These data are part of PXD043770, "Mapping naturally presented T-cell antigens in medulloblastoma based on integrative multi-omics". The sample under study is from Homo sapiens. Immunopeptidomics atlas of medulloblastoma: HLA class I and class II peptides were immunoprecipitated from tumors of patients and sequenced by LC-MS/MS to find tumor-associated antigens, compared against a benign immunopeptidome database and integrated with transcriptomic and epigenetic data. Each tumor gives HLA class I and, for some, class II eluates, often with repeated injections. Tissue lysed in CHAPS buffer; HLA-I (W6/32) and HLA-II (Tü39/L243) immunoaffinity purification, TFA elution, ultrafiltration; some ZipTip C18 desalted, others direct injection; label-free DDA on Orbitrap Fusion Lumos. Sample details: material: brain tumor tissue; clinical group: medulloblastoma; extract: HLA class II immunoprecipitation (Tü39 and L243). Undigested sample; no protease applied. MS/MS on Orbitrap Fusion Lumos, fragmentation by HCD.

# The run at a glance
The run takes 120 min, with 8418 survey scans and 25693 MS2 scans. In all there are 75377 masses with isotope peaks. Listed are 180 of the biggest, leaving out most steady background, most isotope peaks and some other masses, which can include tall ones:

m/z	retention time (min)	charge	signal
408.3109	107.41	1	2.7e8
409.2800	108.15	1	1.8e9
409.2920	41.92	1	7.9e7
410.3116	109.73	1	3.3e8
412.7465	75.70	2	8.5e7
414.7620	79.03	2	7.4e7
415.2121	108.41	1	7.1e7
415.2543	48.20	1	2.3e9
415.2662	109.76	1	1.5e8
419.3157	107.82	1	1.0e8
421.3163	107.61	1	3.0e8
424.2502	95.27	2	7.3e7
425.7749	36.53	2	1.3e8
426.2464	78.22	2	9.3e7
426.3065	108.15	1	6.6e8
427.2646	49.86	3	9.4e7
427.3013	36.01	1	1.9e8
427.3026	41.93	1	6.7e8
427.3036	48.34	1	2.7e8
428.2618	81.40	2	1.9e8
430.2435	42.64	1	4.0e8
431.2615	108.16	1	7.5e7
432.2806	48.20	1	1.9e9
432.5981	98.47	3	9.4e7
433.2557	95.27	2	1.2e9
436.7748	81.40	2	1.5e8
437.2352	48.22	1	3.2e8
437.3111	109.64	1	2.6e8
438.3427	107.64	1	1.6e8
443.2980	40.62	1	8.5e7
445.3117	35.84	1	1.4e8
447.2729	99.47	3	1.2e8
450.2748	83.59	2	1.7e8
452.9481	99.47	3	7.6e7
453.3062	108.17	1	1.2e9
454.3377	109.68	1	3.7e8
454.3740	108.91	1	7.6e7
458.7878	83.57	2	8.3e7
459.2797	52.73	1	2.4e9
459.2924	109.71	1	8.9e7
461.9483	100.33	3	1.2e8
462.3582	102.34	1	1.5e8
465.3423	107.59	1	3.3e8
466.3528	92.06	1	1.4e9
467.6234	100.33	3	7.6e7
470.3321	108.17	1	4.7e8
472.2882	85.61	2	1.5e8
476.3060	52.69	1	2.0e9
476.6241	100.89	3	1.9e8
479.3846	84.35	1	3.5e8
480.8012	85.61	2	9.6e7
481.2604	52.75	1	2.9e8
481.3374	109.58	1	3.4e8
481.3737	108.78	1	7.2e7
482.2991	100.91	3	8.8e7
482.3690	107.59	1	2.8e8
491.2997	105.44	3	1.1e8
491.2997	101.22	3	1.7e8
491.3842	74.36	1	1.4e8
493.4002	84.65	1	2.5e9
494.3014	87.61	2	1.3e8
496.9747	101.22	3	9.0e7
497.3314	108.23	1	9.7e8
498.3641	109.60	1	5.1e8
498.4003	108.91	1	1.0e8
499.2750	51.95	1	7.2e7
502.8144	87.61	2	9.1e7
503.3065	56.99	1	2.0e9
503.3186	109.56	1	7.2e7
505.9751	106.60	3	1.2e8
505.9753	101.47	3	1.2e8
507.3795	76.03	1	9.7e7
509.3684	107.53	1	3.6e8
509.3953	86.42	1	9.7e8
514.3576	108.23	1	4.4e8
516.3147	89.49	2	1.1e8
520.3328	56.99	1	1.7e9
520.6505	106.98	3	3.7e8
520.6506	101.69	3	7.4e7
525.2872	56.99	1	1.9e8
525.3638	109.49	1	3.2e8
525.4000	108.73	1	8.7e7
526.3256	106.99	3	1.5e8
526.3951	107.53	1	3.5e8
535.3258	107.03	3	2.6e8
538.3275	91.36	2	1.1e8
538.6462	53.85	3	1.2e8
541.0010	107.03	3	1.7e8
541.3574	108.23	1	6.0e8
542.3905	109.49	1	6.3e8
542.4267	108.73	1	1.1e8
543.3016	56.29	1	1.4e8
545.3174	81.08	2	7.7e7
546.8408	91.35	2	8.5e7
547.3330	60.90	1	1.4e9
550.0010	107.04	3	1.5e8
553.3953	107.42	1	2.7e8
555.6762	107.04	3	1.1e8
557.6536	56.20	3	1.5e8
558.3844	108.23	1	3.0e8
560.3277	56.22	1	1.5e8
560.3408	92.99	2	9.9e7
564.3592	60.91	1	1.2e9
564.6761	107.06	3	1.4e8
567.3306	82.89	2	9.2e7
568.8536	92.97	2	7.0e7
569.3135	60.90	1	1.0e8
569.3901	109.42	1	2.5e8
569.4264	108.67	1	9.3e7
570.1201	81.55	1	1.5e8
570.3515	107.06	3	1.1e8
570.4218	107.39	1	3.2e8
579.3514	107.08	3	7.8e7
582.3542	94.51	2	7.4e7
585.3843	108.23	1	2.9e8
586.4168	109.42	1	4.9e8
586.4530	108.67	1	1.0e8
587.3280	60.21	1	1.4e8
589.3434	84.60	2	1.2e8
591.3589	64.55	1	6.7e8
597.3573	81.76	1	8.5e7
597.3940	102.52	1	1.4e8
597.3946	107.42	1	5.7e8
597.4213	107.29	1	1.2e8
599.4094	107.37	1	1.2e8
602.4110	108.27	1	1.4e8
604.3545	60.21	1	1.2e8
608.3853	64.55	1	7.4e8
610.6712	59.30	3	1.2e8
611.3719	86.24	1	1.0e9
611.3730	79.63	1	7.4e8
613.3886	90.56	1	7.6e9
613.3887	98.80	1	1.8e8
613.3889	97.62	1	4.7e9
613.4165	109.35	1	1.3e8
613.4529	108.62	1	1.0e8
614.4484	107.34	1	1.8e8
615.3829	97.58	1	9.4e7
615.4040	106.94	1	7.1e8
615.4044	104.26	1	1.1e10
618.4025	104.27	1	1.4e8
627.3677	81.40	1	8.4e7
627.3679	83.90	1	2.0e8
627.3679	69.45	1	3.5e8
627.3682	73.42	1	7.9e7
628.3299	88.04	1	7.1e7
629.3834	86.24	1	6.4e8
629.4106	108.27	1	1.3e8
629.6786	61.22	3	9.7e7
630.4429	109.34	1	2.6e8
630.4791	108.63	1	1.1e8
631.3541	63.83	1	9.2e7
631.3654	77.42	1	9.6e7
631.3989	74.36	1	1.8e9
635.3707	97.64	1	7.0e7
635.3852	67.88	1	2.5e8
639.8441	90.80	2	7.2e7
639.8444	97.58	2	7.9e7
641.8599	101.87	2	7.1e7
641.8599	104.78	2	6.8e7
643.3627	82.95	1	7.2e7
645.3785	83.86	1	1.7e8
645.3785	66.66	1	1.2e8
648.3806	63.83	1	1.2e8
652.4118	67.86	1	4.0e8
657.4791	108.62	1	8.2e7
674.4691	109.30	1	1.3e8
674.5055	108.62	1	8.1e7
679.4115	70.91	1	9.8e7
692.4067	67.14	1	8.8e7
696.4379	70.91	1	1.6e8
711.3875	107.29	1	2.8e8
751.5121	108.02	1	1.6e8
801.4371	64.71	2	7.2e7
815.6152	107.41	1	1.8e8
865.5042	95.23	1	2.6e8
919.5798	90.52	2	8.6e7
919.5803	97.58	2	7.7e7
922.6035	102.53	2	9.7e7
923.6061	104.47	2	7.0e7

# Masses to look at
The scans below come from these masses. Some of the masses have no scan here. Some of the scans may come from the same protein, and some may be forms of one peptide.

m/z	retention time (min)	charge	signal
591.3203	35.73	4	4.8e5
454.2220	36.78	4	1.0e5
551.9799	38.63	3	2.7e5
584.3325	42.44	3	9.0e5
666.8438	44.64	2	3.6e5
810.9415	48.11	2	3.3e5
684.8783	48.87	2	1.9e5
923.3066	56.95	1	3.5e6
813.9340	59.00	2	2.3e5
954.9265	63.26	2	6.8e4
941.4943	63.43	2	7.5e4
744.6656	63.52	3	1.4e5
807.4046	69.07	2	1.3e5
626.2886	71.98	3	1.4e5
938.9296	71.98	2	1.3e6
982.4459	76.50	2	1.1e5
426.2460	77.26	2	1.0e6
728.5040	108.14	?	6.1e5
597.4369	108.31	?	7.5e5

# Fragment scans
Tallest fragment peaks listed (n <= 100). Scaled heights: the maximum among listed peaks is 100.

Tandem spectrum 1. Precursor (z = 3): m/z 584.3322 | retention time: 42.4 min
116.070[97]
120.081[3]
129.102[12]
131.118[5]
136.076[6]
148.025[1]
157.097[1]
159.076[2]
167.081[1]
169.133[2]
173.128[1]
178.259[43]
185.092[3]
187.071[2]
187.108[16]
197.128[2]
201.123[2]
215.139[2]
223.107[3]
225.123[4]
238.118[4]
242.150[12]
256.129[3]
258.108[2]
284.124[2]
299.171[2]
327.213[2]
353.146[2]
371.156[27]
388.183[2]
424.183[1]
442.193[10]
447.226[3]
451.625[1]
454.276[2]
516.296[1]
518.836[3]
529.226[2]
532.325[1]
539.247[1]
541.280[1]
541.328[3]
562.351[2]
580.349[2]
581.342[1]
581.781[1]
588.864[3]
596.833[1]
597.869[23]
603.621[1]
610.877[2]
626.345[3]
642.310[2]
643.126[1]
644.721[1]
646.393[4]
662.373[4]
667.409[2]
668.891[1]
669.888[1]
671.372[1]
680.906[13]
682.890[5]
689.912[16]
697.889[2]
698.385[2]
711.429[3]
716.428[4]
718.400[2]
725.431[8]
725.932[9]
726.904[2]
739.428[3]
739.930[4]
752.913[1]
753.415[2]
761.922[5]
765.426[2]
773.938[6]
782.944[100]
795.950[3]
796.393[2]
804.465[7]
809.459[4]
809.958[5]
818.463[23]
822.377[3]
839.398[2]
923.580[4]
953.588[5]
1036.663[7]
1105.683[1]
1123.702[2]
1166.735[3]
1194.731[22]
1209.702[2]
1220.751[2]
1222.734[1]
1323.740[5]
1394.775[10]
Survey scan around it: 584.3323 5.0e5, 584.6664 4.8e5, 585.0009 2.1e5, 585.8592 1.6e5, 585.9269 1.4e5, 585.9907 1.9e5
Matches:
- LQGGAKRVIISAPSADAP - 99%
Peak assignments:
mz,ion
116.070,y1+
187.108,y2+
242.150,b2+
299.171,b3+
711.429,b7+
923.580,b9+
1036.663,b10+
518.836,b10++
1123.702,b11+
562.351,b11++
1194.731,b12+
597.869,b12++
646.393,b13++
689.912,b14++
725.431,b15++
782.944,b16++
818.463,b17++
284.124,y3-H2O+
442.193,y5-H2O+
539.247,y6-H2O+
718.400,y15-NH3++
225.123,b2-NH3+
1105.683,b11-H2O+
588.864,b12-H2O++
680.906,b14-H2O++
716.428,b15-H2O++
773.938,b16-H2O++
809.459,b17-H2O++
1166.735,a12+
157.097,int. PS-CO
159.076,int. SA
167.081,int. PS-H2O
173.128,int. IS-CO
185.092,int. PS
187.071,int. AD
201.123,int. IS
238.118,int. SAP-H2O
256.129,int. SAP
258.108,int. ADA
371.156,int. PSAD
725.932,b15++ iso1
809.958,b17-H2O++ iso1

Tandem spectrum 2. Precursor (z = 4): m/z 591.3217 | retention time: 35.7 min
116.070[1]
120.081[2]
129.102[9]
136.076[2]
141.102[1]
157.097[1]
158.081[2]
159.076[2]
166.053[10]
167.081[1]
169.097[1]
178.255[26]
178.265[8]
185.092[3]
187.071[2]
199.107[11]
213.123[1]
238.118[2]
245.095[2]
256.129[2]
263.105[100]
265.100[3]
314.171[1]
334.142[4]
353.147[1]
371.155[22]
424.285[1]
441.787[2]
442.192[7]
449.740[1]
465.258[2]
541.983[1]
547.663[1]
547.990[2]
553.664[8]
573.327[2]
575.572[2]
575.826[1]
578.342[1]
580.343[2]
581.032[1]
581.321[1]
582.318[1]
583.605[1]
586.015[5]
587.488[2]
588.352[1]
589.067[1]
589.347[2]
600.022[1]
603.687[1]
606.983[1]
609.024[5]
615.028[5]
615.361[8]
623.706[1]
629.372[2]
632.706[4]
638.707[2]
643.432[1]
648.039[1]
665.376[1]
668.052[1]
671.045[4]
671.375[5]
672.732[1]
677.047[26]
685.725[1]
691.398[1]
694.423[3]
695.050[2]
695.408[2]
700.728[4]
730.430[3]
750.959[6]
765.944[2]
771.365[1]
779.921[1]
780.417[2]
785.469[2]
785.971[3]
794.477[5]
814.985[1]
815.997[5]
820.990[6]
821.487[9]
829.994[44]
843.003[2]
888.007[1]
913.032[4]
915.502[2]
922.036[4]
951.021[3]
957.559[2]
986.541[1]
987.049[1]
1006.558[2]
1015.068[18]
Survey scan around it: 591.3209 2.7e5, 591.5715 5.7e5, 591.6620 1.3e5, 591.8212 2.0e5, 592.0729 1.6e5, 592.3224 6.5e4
Matches:
- KAGAHLQGGAKRVIISAPSADAPM[+15.9949] - 99%
Peak assignments:
mz,ion
166.053,y1+
263.105,y2+
334.142,y3+
465.258,b5+
578.342,b6+
694.423,b14++
750.959,b15++
794.477,b16++
829.994,b17++
553.664,b17+++
586.015,b18+++
922.036,b19++
615.028,b19+++
957.559,b20++
638.707,b20+++
1015.068,b21++
677.047,b21+++
700.728,b22+++
199.107,y2-CH4SO+
245.095,y2-H2O+
120.081,b3-H2O++
785.469,b16-H2O++
785.971,b16-NH3++
820.990,b17-H2O++
821.487,b17-NH3++
913.032,b19-H2O++
1006.558,b21-NH3++
141.102,int. AP-CO
157.097,int. PS-CO
159.076,int. SA
167.081,int. PS-H2O
169.097,int. AP
185.092,int. PS
187.071,int. AD
238.118,int. SAP-H2O
256.129,int. SAP
371.155,int. PSAD
442.192,int. PSADA
615.361,b19+++ iso1

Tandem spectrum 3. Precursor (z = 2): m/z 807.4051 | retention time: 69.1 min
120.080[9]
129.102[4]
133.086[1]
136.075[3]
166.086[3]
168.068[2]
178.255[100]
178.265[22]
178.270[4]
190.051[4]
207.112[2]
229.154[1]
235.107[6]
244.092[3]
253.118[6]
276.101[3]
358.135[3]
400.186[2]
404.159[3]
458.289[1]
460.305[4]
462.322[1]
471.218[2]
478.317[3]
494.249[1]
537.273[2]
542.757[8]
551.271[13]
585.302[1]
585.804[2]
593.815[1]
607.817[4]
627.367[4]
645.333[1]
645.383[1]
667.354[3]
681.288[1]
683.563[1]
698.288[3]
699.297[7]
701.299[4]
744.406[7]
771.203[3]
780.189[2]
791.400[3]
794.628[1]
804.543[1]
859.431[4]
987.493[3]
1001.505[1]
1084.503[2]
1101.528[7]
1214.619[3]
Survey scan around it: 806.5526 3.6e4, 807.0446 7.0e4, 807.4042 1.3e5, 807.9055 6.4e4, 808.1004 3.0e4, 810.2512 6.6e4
Matches:
- M[+15.9949]QQKLVDQNIFSF - 99%
Peak assignments:
mz,ion
166.086,y1+
253.118,y2+
400.186,y3+
276.101,b2+
404.159,b3+
645.333,b5+
744.406,b6+
859.431,b7+
987.493,b8+
494.249,b8++
1101.528,b9+
551.271,b9++
1214.619,b10+
607.817,b10++
235.107,y2-H2O+
1084.503,b9-NH3+
542.757,b9-NH3++
358.135,int. DQN
471.218,int. DQNI
120.080,imm. F

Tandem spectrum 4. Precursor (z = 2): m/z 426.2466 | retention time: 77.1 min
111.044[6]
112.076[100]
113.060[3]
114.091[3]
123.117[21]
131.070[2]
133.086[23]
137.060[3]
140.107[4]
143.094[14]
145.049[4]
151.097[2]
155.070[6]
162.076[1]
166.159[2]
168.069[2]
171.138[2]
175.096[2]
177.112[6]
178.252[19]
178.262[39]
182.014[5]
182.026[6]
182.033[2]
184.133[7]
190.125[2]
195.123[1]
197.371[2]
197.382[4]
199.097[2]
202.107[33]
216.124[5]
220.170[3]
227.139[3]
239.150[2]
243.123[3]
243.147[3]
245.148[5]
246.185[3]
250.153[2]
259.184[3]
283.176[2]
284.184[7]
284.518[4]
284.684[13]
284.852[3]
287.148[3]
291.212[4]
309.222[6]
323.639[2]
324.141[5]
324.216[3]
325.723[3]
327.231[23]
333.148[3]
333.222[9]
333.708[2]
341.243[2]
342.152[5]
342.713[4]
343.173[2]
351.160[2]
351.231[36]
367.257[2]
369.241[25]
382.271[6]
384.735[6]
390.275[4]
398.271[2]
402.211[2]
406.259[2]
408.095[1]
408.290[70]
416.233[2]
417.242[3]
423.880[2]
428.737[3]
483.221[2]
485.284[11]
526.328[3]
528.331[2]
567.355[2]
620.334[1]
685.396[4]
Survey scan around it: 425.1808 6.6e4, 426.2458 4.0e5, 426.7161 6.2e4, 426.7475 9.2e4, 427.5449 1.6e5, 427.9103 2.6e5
Matches: unassigned

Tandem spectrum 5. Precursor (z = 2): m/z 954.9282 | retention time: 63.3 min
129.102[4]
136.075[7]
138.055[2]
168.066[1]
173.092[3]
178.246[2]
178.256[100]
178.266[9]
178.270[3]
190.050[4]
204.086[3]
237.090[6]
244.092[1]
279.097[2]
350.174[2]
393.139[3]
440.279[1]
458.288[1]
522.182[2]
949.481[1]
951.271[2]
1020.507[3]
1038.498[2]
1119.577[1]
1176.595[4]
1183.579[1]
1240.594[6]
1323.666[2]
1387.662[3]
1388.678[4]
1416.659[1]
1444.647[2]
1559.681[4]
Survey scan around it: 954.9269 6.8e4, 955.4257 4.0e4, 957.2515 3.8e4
Matches:
- YDNEFGYSNRVVDLM[+15.9949]A - 99%
Peak assignments:
mz,ion
237.090,y2+
350.174,y3+
1020.507,y9+
1183.579,y10+
1240.594,y11+
1387.662,y12+
279.097,b2+
393.139,b3+
522.182,b4+
1444.647,b12+
1559.681,b13+
173.092,y2-CH4SO+
1119.577,y10-CH4SO+
1176.595,y11-CH4SO+
1323.666,y12-CH4SO+
1416.659,a12+
136.075,imm. Y

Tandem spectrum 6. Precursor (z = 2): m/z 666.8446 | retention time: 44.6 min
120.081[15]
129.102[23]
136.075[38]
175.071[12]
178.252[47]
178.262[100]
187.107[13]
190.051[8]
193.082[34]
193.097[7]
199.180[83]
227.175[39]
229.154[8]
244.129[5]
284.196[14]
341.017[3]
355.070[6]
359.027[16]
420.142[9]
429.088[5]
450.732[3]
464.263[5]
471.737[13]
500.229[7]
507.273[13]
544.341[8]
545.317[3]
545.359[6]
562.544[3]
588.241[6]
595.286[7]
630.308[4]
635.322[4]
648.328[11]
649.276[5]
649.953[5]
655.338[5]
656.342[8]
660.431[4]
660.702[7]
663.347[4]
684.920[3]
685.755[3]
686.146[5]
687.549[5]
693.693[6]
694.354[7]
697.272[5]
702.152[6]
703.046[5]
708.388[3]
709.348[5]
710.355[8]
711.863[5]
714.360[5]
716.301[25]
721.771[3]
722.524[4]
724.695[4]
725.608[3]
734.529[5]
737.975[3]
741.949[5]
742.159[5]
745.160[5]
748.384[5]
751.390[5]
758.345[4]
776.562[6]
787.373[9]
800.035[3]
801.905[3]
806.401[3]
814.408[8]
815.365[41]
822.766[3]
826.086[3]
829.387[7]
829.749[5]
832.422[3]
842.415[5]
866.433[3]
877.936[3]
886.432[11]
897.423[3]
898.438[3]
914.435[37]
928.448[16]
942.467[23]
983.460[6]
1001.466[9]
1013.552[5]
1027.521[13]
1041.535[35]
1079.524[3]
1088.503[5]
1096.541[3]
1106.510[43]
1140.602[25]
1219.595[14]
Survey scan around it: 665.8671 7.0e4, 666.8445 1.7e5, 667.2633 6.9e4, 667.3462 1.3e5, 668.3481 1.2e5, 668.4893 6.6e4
Matches:
- ILGYTEHQVVSS - 99%
Peak assignments:
mz,ion
193.082,y2+
886.432,y8+
1106.510,y10+
1219.595,y11+
227.175,b2+
284.196,b3+
814.408,b7+
942.467,b8+
471.737,b8++
1041.535,b9+
1140.602,b10+
175.071,y2-H2O+
1088.503,y10-H2O+
199.180,a2+
464.263,int. HQVV
136.075,imm. Y

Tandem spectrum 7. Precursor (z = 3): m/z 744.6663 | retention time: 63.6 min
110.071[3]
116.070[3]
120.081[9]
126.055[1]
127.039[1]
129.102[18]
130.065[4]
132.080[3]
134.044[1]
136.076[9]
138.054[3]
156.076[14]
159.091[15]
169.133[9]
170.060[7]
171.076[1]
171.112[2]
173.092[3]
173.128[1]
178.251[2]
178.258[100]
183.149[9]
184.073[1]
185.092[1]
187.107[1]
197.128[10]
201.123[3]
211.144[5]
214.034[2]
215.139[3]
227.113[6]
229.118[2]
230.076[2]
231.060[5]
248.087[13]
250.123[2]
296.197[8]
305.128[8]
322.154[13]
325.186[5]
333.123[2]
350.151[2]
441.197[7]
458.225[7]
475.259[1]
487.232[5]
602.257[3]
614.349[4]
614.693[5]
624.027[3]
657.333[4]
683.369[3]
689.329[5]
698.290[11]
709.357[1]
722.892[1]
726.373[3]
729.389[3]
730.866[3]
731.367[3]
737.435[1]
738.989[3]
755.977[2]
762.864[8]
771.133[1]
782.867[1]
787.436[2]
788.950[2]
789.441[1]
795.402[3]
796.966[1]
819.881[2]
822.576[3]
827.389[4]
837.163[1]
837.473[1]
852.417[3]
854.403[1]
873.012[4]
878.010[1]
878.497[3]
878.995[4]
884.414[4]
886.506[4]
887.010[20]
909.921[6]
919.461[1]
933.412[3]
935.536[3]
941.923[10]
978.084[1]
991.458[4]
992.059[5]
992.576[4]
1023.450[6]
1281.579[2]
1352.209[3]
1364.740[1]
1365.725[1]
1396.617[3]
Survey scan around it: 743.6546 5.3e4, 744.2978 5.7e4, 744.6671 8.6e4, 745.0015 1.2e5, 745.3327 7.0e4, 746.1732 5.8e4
Matches:
- WYDNEFGYSNRVVDLM[+15.9949]AH - 99%
Peak assignments:
mz,ion
156.076,y1+
227.113,y2+
487.232,y4+
602.257,y5+
689.329,y12++
762.864,y13++
827.389,y14++
884.414,y15++
941.923,y16++
1023.450,y17++
350.151,b2+
657.333,y12-CH4SO++
730.866,y13-CH4SO++
909.921,y16-CH4SO++
933.412,y16-NH3++
991.458,y17-CH4SO++
322.154,a2+
738.989,precursor-NH3+++
110.071,imm. H
120.081,imm. F
136.076,imm. Y
159.091,imm. W
731.367,y13-CH4SO++ iso1

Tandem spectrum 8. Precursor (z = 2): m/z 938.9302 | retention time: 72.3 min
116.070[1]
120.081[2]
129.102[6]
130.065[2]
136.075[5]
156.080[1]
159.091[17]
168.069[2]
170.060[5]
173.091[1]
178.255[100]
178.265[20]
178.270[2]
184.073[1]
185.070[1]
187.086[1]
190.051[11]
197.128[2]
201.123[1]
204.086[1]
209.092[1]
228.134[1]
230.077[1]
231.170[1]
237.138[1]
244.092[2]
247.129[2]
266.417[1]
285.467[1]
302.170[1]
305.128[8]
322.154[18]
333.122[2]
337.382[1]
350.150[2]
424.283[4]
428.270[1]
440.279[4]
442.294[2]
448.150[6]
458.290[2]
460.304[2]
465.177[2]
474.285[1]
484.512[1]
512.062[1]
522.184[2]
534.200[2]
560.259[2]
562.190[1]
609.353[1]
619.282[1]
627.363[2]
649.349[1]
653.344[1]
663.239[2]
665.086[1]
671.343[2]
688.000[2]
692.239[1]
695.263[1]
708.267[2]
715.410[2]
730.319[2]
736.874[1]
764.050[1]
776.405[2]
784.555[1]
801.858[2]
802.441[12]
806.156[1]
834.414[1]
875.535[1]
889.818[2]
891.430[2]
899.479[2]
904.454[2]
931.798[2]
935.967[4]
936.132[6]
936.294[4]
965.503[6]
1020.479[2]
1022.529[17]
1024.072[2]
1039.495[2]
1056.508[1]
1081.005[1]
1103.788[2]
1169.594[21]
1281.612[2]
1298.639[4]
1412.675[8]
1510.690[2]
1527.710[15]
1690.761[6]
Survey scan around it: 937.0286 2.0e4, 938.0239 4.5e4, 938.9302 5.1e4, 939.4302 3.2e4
Matches:
- WYDNEFGYSNRVVDL - 99%
Peak assignments:
mz,ion
247.129,y2+
715.410,y6+
802.441,y7+
965.503,y8+
1022.529,y9+
1169.594,y10+
1298.639,y11+
1412.675,y12+
1527.710,y13+
1690.761,y14+
350.150,b2+
465.177,b3+
708.267,b5+
1281.612,y11-NH3+
1510.690,y13-NH3+
562.190,b4-NH3+
322.154,a2+
522.184,int. YDNE
120.081,imm. F
136.075,imm. Y
159.091,imm. W

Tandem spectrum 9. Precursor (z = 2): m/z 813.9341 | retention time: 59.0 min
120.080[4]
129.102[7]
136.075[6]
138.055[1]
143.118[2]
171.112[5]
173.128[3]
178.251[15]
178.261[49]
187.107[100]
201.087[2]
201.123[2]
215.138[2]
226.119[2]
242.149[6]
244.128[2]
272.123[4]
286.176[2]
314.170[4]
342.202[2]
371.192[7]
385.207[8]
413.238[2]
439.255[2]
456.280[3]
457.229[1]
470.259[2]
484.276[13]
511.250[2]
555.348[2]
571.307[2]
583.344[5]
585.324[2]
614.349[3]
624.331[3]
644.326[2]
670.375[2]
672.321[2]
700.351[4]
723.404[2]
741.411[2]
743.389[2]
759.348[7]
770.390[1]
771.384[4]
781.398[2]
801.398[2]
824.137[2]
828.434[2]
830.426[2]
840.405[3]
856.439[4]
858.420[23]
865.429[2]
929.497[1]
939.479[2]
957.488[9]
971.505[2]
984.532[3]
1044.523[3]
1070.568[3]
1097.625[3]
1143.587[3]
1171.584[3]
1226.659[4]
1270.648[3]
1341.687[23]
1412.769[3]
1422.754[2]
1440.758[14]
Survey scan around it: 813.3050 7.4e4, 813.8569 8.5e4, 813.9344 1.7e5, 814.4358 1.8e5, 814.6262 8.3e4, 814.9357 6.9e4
Matches:
- VAAELVSADKIEDVPA - 99%
Peak assignments:
mz,ion
187.107,y2+
286.176,y3+
957.488,y9+
1044.523,y10+
1143.587,y11+
171.112,b2+
242.149,b3+
371.192,b4+
484.276,b5+
583.344,b6+
670.375,b7+
741.411,b8+
856.439,b9+
984.532,b10+
1097.625,b11+
1226.659,b12+
1341.687,b13+
1440.758,b14+
939.479,y9-H2O+
723.404,b8-H2O+
1422.754,b14-H2O+
143.118,a2+
456.280,a5+
555.348,a6+
1412.769,a14+
201.087,int. AE
244.128,int. DK
272.123,int. AAE
314.170,int. AEL
342.202,int. ELV
385.207,int. AAEL
413.238,int. AELV
457.229,int. IEDV

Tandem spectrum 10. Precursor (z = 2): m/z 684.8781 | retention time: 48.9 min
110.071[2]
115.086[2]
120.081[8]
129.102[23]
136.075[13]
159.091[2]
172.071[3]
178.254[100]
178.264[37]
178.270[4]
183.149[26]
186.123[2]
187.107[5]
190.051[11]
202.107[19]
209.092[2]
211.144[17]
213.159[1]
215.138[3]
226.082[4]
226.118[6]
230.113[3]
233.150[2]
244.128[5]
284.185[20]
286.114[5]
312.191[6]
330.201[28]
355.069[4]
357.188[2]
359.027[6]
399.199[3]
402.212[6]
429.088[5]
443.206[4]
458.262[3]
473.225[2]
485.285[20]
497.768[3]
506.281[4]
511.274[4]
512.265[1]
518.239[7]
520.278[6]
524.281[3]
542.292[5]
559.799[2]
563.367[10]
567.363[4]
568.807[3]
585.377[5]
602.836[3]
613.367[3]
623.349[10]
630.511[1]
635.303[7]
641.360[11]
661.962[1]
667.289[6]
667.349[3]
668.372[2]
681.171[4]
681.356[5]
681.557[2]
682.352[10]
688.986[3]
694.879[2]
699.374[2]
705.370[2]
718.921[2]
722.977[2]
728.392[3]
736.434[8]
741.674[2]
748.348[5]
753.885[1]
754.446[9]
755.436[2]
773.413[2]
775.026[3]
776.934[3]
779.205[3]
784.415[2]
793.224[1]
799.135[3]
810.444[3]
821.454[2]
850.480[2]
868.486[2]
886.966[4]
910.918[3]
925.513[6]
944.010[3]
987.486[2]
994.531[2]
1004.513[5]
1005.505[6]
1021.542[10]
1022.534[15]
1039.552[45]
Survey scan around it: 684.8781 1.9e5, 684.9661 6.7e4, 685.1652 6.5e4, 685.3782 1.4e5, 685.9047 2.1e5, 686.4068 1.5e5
Matches:
- ENGKLVINGNPIT - 99%
Peak assignments:
mz,ion
233.150,y2+
330.201,y3+
728.392,y7+
542.292,b5+
641.360,b6+
754.446,b7+
868.486,b8+
925.513,b9+
1039.552,b10+
520.278,b10++
568.807,b11++
215.138,y2-H2O+
312.191,y3-H2O+
226.082,b2-H2O+
524.281,b5-H2O+
623.349,b6-H2O+
736.434,b7-H2O+
850.480,b8-H2O+
1021.542,b10-H2O+
1022.534,b10-NH3+
511.274,b10-H2O++
559.799,b11-H2O++
613.367,a6+
286.114,int. NGN
399.199,int. INGN

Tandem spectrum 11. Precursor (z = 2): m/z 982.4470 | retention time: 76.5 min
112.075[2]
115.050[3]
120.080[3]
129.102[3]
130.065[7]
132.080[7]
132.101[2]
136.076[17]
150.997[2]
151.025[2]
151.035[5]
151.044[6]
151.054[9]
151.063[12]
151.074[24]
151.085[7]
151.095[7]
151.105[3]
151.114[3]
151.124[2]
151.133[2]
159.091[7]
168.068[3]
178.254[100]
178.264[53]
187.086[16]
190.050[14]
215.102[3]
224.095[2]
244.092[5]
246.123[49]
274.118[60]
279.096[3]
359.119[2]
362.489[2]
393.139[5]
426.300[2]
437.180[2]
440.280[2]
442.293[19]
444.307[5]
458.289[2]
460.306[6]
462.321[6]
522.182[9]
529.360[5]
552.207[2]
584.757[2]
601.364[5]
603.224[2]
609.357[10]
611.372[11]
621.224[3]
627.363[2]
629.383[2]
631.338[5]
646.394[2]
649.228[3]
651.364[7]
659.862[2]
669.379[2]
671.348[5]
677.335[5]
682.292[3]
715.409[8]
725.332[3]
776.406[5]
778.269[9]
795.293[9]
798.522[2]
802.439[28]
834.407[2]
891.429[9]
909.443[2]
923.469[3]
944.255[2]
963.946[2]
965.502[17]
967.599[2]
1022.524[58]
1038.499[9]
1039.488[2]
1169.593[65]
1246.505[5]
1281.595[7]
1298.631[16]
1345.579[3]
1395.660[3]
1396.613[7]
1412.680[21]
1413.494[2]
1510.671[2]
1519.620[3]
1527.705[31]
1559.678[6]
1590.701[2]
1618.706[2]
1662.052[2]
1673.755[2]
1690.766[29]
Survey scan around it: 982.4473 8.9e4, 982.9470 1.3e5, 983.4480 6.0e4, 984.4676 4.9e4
Compared with scan 8, this peptide measures about 87.03 Da heavier. Recurring here: scan 8's y7+, y8+, y9+, y10+, y11+, y12+, y13+ and y14+. Shifted by that mass: scan 8's b2+ to 437.180 (b3+ here), b3+ to 552.207 (b4+ here), b5+ to 795.293 (b6+ here).
Matches:
- SWYDNEFGYSNRVVDL - 99%
Peak assignments:
mz,ion
132.101,y1+
601.364,y5+
715.409,y6+
802.439,y7+
965.502,y8+
1022.524,y9+
1169.593,y10+
1298.631,y11+
1412.680,y12+
1527.705,y13+
1690.766,y14+
274.118,b2+
437.180,b3+
552.207,b4+
795.293,b6+
1519.620,b12+
1395.660,y12-NH3+
1510.671,y13-NH3+
649.228,b5-NH3+
778.269,b6-NH3+
246.123,a2+
215.102,int. VD
244.092,int. NE
279.096,int. YD
359.119,int. DNE
393.139,int. YDN
522.182,int. YDNE
120.080,imm. F
136.076,imm. Y
159.091,imm. W

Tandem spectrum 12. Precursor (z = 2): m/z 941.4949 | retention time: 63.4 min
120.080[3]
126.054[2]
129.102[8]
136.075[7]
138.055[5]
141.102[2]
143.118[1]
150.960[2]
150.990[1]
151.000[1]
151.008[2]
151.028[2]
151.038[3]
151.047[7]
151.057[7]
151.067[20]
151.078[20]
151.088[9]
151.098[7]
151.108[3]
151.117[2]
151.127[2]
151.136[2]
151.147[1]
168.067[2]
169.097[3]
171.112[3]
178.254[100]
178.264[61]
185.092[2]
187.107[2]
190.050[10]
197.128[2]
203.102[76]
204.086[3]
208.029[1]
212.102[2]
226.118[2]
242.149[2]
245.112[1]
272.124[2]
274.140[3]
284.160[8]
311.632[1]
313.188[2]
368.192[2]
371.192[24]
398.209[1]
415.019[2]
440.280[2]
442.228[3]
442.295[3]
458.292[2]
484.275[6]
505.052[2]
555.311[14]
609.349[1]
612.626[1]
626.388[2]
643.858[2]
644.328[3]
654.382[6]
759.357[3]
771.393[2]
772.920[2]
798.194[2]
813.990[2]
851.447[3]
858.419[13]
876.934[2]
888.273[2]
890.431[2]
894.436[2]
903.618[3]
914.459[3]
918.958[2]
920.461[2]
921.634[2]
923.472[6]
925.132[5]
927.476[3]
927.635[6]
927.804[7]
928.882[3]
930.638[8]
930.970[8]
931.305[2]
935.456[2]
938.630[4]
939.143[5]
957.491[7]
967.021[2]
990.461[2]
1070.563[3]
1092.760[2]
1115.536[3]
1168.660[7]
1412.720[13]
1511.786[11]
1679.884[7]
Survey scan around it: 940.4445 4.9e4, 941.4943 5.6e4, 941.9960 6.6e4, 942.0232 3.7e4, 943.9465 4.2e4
Matches:
- AVAAELVSADKIEDVPAPS - 99%
Peak assignments:
mz,ion
203.102,y2+
274.140,y3+
371.192,y4+
171.112,b2+
242.149,b3+
313.188,b4+
442.228,b5+
555.311,b6+
654.382,b7+
927.476,b10+
1168.660,b12+
1412.720,b14+
1511.786,b15+
1679.884,b17+
185.092,y2-H2O+
143.118,a2+
626.388,a7+
272.124,int. AAE

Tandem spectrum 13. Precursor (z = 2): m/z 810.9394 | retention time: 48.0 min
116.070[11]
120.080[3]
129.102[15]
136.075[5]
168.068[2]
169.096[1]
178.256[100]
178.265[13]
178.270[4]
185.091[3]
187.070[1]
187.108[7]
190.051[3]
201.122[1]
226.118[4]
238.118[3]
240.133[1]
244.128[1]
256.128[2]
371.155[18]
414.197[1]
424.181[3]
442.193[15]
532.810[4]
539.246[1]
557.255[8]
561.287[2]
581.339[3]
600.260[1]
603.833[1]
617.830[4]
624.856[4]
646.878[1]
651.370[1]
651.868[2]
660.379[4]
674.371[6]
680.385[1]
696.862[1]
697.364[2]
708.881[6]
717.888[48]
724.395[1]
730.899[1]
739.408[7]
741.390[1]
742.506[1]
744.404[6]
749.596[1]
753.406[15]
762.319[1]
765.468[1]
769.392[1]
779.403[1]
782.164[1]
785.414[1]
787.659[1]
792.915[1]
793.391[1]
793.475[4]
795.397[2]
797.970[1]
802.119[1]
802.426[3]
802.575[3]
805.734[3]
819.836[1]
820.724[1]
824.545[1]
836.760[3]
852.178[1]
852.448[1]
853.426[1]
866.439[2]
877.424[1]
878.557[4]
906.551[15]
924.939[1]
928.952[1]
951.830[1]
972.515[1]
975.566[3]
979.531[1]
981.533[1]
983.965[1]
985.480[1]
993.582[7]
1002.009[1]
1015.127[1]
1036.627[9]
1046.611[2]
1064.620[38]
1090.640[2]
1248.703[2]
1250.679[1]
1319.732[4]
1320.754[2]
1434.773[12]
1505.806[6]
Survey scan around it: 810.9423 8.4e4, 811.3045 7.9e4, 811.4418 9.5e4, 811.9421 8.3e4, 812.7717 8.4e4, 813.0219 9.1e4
Relative to scan 1, the neutral mass is about 130.11 Da lighter. Shared peaks include that scan's y1+ and y2+. Shifted by that mass, divided by the ion's charge: that scan's b10+ to 906.551 (b9+ here), b11+ to 993.582 (b10+ here), b12+ to 1064.620 (b11+ here), b12++ to 532.810 (b11++ here), b13++ to 581.339 (b12++ here).
Matches:
- [-17.0265]-QGGAKRVIISAPSADAP - 99%
Peak assignments:
mz,ion
116.070,y1+
187.108,y2+
557.255,y6+
680.385,b7+
906.551,b9+
993.582,b10+
1064.620,b11+
532.810,b11++
581.339,b12++
1248.703,b13+
624.856,b13++
1319.732,b14+
660.379,b14++
1434.773,b15+
717.888,b15++
1505.806,b16+
753.406,b16++
169.096,y2-H2O+
442.193,y5-H2O+
539.246,y6-H2O+
975.566,b10-H2O+
1046.611,b11-H2O+
651.370,b14-H2O++
708.881,b15-H2O++
744.404,b16-H2O++
878.557,a9+
1036.627,a11+
802.426,precursor-NH3++
185.091,int. PS
187.070,int. AD
201.122,int. IS
238.118,int. SAP-H2O
256.128,int. SAP
371.155,int. PSAD

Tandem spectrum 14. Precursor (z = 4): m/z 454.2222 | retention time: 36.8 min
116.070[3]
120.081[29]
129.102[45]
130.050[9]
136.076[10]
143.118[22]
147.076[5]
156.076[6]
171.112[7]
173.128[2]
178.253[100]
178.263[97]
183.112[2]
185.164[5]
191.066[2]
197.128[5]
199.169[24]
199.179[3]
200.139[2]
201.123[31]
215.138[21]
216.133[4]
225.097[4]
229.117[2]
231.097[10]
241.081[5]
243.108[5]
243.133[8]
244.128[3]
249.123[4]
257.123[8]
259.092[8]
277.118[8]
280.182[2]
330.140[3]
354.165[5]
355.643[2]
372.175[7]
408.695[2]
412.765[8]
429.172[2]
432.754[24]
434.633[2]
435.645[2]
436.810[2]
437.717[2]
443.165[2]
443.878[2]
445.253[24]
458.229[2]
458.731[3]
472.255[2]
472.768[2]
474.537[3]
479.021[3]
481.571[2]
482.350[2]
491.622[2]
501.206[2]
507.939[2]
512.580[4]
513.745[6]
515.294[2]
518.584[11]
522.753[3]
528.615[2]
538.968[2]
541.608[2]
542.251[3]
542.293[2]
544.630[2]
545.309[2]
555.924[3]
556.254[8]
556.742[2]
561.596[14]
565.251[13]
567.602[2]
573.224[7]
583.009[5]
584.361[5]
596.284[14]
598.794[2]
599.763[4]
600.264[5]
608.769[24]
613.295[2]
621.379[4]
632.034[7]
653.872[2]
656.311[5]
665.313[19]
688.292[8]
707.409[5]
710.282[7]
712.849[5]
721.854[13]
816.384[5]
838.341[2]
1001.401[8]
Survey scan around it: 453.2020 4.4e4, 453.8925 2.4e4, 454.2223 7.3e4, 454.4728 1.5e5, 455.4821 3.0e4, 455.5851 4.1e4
Matches:
- LEELLSKYQHNESHS - 99%
Peak assignments:
mz,ion
243.108,y2+
330.140,y3+
573.224,y5+
710.282,y6+
355.643,y6++
838.341,y7+
1001.401,y8+
501.206,y8++
565.251,y9++
608.769,y10++
665.313,y11++
443.878,y11+++
721.854,y12++
481.571,y12+++
567.602,y14+++
243.133,b2+
372.175,b3+
225.097,y2-H2O+
556.254,y9-H2O++
556.742,y9-NH3++
599.763,y10-H2O++
656.311,y11-H2O++
712.849,y12-H2O++
354.165,b3-H2O+
215.138,a2+
136.076,imm. Y
600.264,y10-H2O++ iso1

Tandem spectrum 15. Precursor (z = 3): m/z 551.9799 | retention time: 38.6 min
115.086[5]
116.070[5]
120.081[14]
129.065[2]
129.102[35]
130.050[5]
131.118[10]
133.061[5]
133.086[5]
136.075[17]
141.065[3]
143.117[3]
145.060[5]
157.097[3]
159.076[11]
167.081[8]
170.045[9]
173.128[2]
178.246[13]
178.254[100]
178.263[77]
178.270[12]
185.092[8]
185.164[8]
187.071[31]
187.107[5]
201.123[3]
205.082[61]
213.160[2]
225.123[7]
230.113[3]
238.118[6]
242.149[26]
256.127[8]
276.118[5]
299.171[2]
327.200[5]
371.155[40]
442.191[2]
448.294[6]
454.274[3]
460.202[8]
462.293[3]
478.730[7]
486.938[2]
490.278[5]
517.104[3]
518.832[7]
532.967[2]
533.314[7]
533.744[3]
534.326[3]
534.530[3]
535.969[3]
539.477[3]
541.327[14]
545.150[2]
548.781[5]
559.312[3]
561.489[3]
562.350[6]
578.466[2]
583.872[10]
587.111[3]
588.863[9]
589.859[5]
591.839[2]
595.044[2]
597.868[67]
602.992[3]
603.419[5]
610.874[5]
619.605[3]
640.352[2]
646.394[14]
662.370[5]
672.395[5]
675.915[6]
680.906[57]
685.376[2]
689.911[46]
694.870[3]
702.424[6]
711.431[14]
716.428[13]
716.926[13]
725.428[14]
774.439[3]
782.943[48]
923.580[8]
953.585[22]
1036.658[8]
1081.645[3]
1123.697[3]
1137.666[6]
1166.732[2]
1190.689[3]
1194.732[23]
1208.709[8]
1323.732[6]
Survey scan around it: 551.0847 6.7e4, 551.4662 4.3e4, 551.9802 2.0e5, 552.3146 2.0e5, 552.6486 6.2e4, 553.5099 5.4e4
Against scan 1, this peptide measures about 97.06 Da lighter. Recurring here: that scan's b11+, b11++, b12+, b12++, b13++, b14++, b15++ and b16++.
Matches:
- LQGGAKRVIISAPSADA - 99%
Peak assignments:
mz,ion
205.082,y2+
276.118,y3+
460.202,y5+
242.149,b2+
299.171,b3+
711.431,b7+
923.580,b9+
462.293,b9++
1036.658,b10+
518.832,b10++
1123.697,b11+
562.350,b11++
1194.732,b12+
597.868,b12++
646.394,b13++
689.911,b14++
725.428,b15++
782.943,b16++
187.071,y2-H2O+
442.191,y5-H2O+
225.123,b2-NH3+
588.863,b12-H2O++
680.906,b14-H2O++
716.428,b15-H2O++
1166.732,a12+
129.065,int. GA
141.065,int. SA-H2O
157.097,int. PS-CO
159.076,int. SA
167.081,int. PS-H2O
173.128,int. IS-CO
185.092,int. PS
185.164,int. VI-CO
201.123,int. IS
213.160,int. VI
238.118,int. SAP-H2O
256.127,int. SAP
371.155,int. PSAD
716.926,b15-H2O++ iso1

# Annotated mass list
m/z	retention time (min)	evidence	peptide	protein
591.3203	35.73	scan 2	KAGAHLQGGAKRVIISAPSADAPM[+15.9949]	GAPDH
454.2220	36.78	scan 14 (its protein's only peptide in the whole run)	LEELLSKYQHNESHS	CRISPLD2 (rests on one peptide)
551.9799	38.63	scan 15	LQGGAKRVIISAPSADA	GAPDH
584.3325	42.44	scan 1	LQGGAKRVIISAPSADAP	GAPDH
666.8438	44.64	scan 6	ILGYTEHQVVSS	GAPDH
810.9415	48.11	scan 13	[-17.0265]-QGGAKRVIISAPSADAP	GAPDH
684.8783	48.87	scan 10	ENGKLVINGNPIT	GAPDH
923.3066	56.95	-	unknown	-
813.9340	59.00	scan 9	VAAELVSADKIEDVPA	NASP
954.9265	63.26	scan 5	YDNEFGYSNRVVDLM[+15.9949]A	GAPDH
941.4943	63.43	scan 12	AVAAELVSADKIEDVPAPS	NASP
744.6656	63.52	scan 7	WYDNEFGYSNRVVDLM[+15.9949]AH	GAPDH
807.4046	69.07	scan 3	M[+15.9949]QQKLVDQNIFSF	CTSD
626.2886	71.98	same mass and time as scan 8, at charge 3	WYDNEFGYSNRVVDL	GAPDH
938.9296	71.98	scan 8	WYDNEFGYSNRVVDL	GAPDH
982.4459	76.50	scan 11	SWYDNEFGYSNRVVDL	GAPDH
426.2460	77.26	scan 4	unknown	-
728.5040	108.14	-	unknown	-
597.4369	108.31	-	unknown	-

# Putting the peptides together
- Scans 1, 2, 5, 6, 7, 8, 10, 11, 13 and 15: 10 peptides of Glyceraldehyde-3-phosphate dehydrogenase (GAPDH, P04406). These scans cover residues 63-75, 107-130, 273-284 and 312-330 of its 335 residues.
- Scans 9 and 12: 2 peptides of Nuclear autoantigenic sperm protein (NASP, P49321). These scans cover residues 10-28 of its 788 residues.